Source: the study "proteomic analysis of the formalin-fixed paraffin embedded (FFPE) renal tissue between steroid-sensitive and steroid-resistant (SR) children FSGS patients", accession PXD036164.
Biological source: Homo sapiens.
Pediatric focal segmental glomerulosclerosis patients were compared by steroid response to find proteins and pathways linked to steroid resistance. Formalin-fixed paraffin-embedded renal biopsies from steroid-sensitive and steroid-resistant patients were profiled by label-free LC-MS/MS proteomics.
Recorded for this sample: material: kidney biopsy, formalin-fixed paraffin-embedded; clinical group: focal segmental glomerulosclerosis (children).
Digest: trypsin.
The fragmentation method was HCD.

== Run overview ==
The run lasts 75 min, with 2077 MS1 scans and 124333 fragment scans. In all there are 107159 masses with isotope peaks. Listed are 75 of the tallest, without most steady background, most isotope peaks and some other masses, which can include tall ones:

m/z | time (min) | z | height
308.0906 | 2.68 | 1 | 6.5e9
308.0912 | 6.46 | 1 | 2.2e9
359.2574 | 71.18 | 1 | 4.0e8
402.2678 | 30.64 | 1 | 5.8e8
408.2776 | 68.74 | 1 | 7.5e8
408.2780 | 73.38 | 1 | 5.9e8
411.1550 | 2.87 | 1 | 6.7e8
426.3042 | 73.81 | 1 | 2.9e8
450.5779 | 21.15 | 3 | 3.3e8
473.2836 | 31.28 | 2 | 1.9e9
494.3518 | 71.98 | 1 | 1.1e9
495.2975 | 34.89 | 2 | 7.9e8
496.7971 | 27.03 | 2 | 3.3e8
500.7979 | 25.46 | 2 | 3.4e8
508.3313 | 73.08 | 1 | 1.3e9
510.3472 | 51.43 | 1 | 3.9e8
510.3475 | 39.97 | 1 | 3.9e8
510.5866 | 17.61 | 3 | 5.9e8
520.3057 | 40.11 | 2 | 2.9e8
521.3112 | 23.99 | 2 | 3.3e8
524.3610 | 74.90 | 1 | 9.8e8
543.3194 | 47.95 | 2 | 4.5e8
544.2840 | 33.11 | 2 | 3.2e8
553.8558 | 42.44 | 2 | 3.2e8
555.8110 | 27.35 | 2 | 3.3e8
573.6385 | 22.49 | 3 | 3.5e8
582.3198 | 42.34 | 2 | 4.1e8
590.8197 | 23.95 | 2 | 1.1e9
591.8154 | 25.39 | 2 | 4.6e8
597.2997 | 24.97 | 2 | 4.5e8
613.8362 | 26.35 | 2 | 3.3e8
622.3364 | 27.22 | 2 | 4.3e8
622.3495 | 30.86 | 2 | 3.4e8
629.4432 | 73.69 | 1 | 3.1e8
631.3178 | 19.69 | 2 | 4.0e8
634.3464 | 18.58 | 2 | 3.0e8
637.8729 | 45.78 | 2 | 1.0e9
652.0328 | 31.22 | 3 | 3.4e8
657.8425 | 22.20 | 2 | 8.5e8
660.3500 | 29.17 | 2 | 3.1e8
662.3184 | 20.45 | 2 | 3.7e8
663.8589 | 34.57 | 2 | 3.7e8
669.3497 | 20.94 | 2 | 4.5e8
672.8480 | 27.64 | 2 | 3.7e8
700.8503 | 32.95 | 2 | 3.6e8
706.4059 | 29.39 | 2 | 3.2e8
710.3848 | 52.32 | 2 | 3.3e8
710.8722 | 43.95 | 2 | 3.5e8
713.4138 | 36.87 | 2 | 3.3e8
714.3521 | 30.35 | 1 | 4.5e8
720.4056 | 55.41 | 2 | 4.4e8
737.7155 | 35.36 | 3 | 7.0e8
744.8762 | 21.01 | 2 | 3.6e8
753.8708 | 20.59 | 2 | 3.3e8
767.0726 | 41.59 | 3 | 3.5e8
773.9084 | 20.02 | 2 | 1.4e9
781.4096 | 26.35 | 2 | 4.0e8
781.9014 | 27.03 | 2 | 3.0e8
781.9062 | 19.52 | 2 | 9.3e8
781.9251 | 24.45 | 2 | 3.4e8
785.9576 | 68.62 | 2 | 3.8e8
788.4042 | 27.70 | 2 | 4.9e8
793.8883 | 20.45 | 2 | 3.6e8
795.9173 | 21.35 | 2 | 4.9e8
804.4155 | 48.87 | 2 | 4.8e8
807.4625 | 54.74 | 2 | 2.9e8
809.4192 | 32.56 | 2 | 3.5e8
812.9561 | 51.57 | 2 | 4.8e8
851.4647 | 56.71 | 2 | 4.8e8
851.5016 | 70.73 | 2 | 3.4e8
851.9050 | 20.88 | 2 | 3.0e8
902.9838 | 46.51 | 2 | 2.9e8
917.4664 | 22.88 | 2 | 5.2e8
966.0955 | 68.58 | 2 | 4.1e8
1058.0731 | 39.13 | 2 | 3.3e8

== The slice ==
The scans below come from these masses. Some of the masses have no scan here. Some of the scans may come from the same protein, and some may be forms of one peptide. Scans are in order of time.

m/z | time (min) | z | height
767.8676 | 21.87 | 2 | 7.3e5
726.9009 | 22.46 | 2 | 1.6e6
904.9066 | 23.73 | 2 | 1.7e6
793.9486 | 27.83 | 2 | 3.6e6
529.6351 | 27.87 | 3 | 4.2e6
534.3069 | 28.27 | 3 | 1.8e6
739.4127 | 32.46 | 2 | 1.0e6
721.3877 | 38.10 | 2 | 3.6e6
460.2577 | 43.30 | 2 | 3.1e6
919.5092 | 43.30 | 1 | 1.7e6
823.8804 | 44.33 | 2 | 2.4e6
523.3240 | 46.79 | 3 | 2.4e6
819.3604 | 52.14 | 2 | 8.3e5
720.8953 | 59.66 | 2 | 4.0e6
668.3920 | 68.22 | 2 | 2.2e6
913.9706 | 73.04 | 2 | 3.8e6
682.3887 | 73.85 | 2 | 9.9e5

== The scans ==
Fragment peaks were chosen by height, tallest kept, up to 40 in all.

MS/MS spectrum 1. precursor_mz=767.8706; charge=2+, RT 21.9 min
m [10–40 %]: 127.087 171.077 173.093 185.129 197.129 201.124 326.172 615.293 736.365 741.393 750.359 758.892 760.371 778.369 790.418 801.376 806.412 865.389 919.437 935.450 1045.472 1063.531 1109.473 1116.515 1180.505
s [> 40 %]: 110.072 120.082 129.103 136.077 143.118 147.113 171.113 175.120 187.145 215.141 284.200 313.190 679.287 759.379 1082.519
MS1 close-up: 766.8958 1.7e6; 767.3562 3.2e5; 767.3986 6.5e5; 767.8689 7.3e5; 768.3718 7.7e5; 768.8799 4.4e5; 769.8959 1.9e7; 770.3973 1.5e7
Ions assigned:
y1 +R	175.120
y6	679.287
y7 +V	778.369
y8 +S	865.389
y10 +DE	1109.473
y11 +A	1180.505
b2 +GI	171.113
b3 +L	284.200
y6-CH4SO	615.293
a2	143.118
Possible sequences:
* GILAADESVGT(fo)M(ox)GNR [fairly confident, 85%]

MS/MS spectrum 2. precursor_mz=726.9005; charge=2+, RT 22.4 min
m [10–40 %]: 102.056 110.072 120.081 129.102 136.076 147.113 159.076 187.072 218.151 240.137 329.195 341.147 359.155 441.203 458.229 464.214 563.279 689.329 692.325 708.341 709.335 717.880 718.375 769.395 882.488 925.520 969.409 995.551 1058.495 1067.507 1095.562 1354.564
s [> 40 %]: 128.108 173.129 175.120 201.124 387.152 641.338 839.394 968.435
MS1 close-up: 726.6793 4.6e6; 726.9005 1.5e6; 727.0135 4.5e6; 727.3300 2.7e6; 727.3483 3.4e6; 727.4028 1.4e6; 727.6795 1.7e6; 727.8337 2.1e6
Ions assigned:
y1 +R	175.120
y6	641.338
y7 +Q	769.395
y8 +L	882.488
y9 +L	995.551
b3 +QTE	359.155
b4 +V	458.229
b3-H2O	341.147
b4-NH3	441.203
parent-H2O 2+	717.880
parent-NH3 2+	718.375
immonium E	102.056
Possible sequences:
* QTEVLLQPNPSAR [confident, 99%]
Likely interfering peptide: VGDDVEFEVSSDR (2+), giving b4 387.152, y4 464.214, y5 563.279, y6 692.325, y7 839.394, y8 968.435, y9 1067.507

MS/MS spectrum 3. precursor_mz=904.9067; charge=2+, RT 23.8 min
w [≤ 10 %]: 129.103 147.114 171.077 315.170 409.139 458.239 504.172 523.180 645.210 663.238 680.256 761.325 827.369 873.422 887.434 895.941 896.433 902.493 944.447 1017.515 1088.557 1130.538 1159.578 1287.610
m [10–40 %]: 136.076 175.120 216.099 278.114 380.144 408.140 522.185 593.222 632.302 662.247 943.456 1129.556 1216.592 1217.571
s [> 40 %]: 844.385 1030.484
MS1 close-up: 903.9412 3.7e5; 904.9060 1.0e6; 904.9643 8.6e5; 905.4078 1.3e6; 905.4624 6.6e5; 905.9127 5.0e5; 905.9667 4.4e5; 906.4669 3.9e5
Ions assigned:
y1 +R	175.120
y4 +GPE	458.239
y6 +SS	632.302
y8 +PD	844.385
y9 +V	943.456
y10 +S	1030.484
y11 +V	1129.556
y12 +S	1216.592
y13 +A	1287.610
b3 +(fo)-TDY	408.140
b4 +N	522.185
b5 +A	593.222
b6 +S	680.256
y8-NH3	827.369
b4-H2O	504.172
b6-H2O	662.247
b6-NH3	663.238
b7-H2O	761.325
a3	380.144
internal YN	278.114
immonium Y	136.076
Possible sequences:
* (fo)-TDYNASVSVPDSSGPER [fairly confident, 85%]

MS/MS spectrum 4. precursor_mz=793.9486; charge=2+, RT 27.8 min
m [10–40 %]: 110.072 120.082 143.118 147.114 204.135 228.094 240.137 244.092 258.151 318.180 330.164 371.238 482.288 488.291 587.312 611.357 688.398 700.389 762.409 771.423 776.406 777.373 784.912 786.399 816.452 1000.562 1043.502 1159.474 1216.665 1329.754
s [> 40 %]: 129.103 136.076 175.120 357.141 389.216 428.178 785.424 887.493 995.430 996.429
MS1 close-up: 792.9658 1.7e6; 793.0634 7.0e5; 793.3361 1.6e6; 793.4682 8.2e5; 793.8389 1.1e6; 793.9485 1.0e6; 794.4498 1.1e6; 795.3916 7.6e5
Ions assigned:
y1 +K	147.114
y2 +G	204.135
y3 +N	318.180
y4 +A	389.216
y5 +V	488.291
y7 +SI	688.398
y8 +Q	816.452
y9 +A	887.493
y10 +I	1000.562
y12 +SE	1216.665
y13 +L	1329.754
b2 +KE	258.151
b3 +L	371.238
b5 +SE	587.312
b6 +I	700.389
b7 +A	771.423
y1-H2O	129.103
b2-H2O	240.137
parent-NH3 2+	785.424
Possible sequences:
* KELSEIAQSIVANGK [confident, 99%]

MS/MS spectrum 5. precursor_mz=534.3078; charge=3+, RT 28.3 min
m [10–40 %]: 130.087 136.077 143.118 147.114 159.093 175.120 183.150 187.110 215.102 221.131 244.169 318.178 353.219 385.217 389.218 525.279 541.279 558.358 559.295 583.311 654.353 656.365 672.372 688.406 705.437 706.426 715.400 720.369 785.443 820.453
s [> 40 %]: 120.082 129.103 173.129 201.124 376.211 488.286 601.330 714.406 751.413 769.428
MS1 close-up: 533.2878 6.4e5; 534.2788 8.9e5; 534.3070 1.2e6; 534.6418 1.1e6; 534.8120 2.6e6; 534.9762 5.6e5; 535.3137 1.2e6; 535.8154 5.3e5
Ions assigned:
y1 +K	147.114
y3 +NG	318.178
y4 +A	389.218
y5 +V	488.286
y7 +SI	688.406
b5	601.330
b6 +I	714.406
b7 +A	785.443
y1-H2O	129.103
y1-NH3	130.087
y2-NH3	187.110
y13-H2O 2+	656.365
b5-H2O	583.311
a2	244.169
Possible sequences:
* K(me)ELSEIAQSIVANGK [tentative, 50%]
* KELSE(me)IAQSIVANGK [doubtful, 35%]
* KE(me)LSEIAQSIVANGK [doubtful, 5%]

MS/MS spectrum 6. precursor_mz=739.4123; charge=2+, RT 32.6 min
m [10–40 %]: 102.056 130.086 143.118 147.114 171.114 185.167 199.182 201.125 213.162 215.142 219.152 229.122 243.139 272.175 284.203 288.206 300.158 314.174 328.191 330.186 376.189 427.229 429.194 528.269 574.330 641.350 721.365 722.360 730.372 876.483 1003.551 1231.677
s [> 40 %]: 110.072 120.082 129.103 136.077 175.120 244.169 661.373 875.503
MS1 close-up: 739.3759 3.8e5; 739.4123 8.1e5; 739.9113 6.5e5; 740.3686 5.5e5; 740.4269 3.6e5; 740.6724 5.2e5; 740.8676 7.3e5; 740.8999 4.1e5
Ions assigned:
y1 +R	175.120
y2 +L	288.206
y6	574.330
y7 +S	661.373
y9 +TI	875.503
y10 +Q	1003.551
b3 +(fo)-FVT	376.189
immonium F	120.082
Possible sequences:
* (fo)-FVTVQTISGTGALR [leaning, 75%]
* FVT(fo)VQTISGTGALR [doubtful, 15%]

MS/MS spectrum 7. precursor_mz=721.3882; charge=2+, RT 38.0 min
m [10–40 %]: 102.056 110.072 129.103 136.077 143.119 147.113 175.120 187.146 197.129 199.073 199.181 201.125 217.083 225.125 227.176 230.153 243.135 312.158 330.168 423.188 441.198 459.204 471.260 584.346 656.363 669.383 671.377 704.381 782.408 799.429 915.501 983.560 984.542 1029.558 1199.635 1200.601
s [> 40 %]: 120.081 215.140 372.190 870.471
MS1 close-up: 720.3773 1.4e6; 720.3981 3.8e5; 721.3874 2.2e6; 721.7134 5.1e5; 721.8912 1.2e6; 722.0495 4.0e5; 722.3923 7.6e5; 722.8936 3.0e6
Ions assigned:
y1 +K	147.113
y4 +AN(-nh3)G	372.190
y5 +V	471.260
y6 +I	584.346
y7 +S	671.377
y8 +Q	799.429
y9 +A	870.471
y10 +I	983.560
y12 +SE	1199.635
b2 +EL	243.135
b3 +S	330.168
y1-H2O	129.103
y8-NH3	782.408
b2-H2O	225.125
b3-H2O	312.158
b4-H2O	441.198
a1	102.056
a2	215.140
internal SE-H2O	199.073
internal LS	201.125
internal SE	217.083
Possible sequences:
* ELSEIAQSIVAN(-nh3)GK [leaning, 70%]

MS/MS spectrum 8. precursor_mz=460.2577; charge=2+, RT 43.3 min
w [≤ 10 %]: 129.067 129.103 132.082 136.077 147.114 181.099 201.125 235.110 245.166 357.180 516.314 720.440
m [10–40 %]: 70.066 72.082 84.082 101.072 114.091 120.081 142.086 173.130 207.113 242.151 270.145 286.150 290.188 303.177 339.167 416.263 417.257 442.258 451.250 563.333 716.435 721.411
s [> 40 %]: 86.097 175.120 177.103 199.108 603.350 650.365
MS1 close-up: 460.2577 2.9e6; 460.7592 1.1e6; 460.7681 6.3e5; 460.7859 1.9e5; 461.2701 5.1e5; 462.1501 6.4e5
Ions assigned:
y1 +R	175.120
y2 +Q	303.177
y3 +L	416.263
y4 +F	563.333
y5 +S	650.365
y6 +A	721.411
b1 +(fo)-I	142.086
b2 +G	199.108
b3 +A	270.145
b4 +S	357.180
y2-NH3	286.150
b2-H2O	181.099
b4-H2O	339.167
a1	114.091
a3	242.151
parent-H2O 2+	451.250
internal GA	129.067
internal SF-CO	207.113
internal SF	235.110
immonium L/I	86.097
immonium Q	101.072
immonium F	120.081
Possible sequences:
* (fo)-IGASFLQR [fairly confident, 90%]

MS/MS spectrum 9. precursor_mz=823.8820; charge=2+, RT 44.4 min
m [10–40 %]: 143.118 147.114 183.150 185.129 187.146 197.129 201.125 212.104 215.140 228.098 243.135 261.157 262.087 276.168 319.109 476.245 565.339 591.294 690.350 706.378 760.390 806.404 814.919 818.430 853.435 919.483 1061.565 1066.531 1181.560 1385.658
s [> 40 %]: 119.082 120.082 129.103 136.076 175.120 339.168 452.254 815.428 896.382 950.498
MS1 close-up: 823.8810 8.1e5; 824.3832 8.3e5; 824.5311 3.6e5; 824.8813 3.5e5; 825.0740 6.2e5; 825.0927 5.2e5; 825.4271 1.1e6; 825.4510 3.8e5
Ions assigned:
y1 +K	147.114
y5	591.294
y8 +GAV	818.430
y9 +T	919.483
y10 +F	1066.531
y11 +D	1181.560
y13 +GF	1385.658
b2 +TC(cam)	262.087
b3 +G	319.109
y1-H2O	129.103
immonium F	120.082
Possible sequences:
* TC(cam)GFDFTGAVEDISK [confident, 99%]

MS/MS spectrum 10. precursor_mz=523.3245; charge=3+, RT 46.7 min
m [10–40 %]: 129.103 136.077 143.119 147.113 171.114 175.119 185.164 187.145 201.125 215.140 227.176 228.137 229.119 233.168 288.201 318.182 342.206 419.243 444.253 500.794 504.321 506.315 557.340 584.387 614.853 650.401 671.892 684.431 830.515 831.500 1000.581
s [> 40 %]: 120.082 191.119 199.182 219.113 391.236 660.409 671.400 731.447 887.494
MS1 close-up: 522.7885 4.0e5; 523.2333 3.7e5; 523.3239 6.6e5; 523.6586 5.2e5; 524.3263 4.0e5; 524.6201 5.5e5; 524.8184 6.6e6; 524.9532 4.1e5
Ions assigned:
y1 +R	175.119
y5	584.387
y8 +SES	887.494
y8 2+	444.253
y9 +I	1000.581
y9 2+	500.794
y10 2+ +L	557.340
y11 2+ +D	614.853
y12 2+ +L	671.400
b2 +II	227.176
a2	199.182
internal ILD	342.206
Possible sequences:
* IILDLISESPIK(me)GR [fairly confident, 85%]

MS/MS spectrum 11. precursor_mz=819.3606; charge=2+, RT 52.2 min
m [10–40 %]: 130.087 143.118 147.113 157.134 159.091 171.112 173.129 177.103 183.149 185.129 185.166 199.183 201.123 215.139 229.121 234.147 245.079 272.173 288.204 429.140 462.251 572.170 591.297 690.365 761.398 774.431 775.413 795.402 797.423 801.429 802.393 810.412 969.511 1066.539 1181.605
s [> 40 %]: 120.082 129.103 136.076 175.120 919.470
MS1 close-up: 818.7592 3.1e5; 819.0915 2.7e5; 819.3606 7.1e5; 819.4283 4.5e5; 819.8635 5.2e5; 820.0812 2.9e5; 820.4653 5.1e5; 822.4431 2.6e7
Compared with scan 9, this peptide measures about 9.04 Da lighter. Recurring here: scan 9's y1, y5, y9 and y10.
Ions assigned:
y1 +K	147.113
y2 +S	234.147
y4 +DI	462.251
y5 +E	591.297
y6 +V	690.365
y7 +A	761.398
y9 +TG	919.470
y10 +F	1066.539
b5	572.170
y1-H2O	129.103
y1-NH3	130.087
immonium F	120.082
Possible sequences:
* TC(triox)GFDFTGAVEDISK [fairly confident, 85%]

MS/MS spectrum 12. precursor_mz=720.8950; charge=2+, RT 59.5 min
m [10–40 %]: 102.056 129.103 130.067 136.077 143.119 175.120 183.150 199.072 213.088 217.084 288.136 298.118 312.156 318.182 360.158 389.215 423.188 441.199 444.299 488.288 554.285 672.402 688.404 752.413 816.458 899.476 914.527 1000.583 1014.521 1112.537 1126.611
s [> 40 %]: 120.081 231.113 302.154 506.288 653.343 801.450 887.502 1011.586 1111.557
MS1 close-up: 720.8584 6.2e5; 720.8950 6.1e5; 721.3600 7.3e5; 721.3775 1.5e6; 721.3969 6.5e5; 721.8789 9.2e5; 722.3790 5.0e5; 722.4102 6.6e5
Ions assigned:
y3 +NGK	318.182
y4 +A	389.215
y5 +V	488.288
y7 +SI	688.404
y8 +Q	816.458
y9 +A	887.502
y10 +I	1000.583
b4	441.199
b5 +I	554.285
y1-H2O	129.103
b3-H2O	312.156
b4-H2O	423.188
a1	102.056
Possible sequences:
* ELSE(-h2o)IAQSIVANGK [tentative, 45%]
* E(-h2o)LSEIAQSIVANGK [doubtful, 25%]
* ELS(-h2o)EIAQSIVANGK [doubtful, 20%]

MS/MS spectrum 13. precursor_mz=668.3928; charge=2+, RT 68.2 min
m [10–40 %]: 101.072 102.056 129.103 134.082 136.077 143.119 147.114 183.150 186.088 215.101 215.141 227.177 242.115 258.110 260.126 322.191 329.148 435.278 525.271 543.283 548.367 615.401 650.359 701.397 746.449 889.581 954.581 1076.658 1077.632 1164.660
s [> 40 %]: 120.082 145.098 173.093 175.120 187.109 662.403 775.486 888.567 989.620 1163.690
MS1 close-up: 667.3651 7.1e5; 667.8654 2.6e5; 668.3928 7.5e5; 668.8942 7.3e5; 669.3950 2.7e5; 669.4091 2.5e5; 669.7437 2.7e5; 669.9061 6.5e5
Ions assigned:
y1 +R	175.120
y2 +F	322.191
y3 +L	435.278
y4 +I	548.367
y5 +N	662.403
y6 +L	775.486
y7 +L	888.567
y8 +T	989.620
y9 +S	1076.658
y10 +S	1163.690
b2 +TA	173.093
b3 +S	260.126
b3-H2O	242.115
b4-H2O	329.148
b6-H2O	543.283
a2	145.098
internal TL	215.141
internal LL	227.177
immonium F	120.082
Possible sequences:
* TASSTLLNILFR [confident, 99%]

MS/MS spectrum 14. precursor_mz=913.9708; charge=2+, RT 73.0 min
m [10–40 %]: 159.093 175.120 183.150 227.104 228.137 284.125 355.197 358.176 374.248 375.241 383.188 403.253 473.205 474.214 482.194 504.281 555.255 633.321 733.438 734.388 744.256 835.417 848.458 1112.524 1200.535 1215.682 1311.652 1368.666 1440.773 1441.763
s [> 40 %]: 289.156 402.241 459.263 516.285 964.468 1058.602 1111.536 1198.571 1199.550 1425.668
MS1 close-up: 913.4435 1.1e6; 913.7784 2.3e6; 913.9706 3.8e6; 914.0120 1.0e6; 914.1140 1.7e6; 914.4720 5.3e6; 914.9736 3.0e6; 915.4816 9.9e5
Ions assigned:
y1 +R	175.120
y3 +SL	375.241
y4 +E	504.281
y5 +E	633.321
y7 +TT	835.417
y8 +E	964.468
y9 +F	1111.536
y10 +S	1198.571
y11 +L	1311.652
y12 +G	1368.666
b2 +(fo)-LF	289.156
b3 +I	402.241
b4 +G	459.263
b5 +G	516.285
a3	374.248
internal IGG	228.137
Possible sequences:
* (fo)-LFIGGLSFETTEESLR [fairly confident, 90%]

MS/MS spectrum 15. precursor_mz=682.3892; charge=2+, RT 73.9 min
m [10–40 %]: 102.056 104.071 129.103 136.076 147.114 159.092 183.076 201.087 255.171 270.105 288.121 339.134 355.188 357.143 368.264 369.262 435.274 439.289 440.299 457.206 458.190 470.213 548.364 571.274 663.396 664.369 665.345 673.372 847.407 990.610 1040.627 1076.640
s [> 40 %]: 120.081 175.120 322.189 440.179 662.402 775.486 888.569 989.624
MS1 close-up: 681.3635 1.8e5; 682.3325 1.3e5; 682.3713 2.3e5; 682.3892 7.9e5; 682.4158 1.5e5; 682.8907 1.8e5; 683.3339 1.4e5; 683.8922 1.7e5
Relative to scan 13, the neutral mass is about 27.99 Da heavier. Shared peaks include that scan's y2, y3, y4, y5, y6, y7, y8 and y9. Shifted by that mass: that scan's b2 to 201.087, b3 to 288.121.
Ions assigned:
y1 +R	175.120
y2 +F	322.189
y3 +L	435.274
y4 +I	548.364
y5 +N	662.402
y6 +L	775.486
y7 +L	888.569
y8 +T	989.624
y9 +S	1076.640
b2 +(fo)-TA	201.087
b3 +S	288.121
b2-H2O	183.076
b4-H2O	357.143
b5-H2O	458.190
b6-H2O	571.274
a1	102.056
immonium F	120.081
Possible sequences:
* (fo)-TASSTLLNILFR [fairly confident, 90%]

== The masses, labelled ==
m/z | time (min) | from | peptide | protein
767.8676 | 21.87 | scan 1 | GILAADESVGT(fo)M(ox)GNR | ALDOB
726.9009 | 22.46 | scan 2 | QTEVLLQPNPSAR | SH3GLB2
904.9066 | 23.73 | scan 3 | (fo)-TDYNASVSVPDSSGPER | HNRNPK
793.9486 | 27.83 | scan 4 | KELSEIAQSIVANGK | ALDOB
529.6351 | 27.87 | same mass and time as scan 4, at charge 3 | KELSEIAQSIVANGK | ALDOB
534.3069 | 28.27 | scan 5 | K(me)ELSEIAQSIVANGK (site uncertain) | ALDOB
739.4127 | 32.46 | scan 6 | (fo)-FVTVQTISGTGALR (site uncertain) | GOT2
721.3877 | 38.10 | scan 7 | ELSEIAQSIVAN(-nh3)GK (uncertain) | ALDOB, if the peptide is right
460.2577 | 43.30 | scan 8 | (fo)-IGASFLQR | GOT2
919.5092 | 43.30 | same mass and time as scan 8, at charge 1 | (fo)-IGASFLQR | GOT2
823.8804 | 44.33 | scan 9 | TC(cam)GFDFTGAVEDISK | GOT2
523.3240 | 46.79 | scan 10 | IILDLISESPIK(me)GR | HNRNPK
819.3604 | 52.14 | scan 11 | TC(triox)GFDFTGAVEDISK | GOT2
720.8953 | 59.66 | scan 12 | ELSE(-h2o)IAQSIVANGK (site uncertain) | ALDOB
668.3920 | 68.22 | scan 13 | TASSTLLNILFR | GAL3ST1
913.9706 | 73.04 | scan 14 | (fo)-LFIGGLSFETTEESLR | HNRNPA2B1
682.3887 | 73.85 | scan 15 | (fo)-TASSTLLNILFR | GAL3ST1

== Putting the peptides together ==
- Scans 1, 4, 5 and 12: 3 peptides of Fructose-bisphosphate aldolase B (ALDOB, P05062). These scans cover residues 14-43 of its 364 residues. Scan 7 may belong here too.
- Scans 3 and 10: 2 peptides of Heterogeneous nuclear ribonucleoprotein K (HNRNPK, P61978). These scans cover residues 70-86 and 208-221 of its 463 residues.
- Scans 6, 8, 9 and 11: 3 peptides of Aspartate aminotransferase, mitochondrial (GOT2, P00505). These scans cover residues 126-147 and 186-200 of its 430 residues.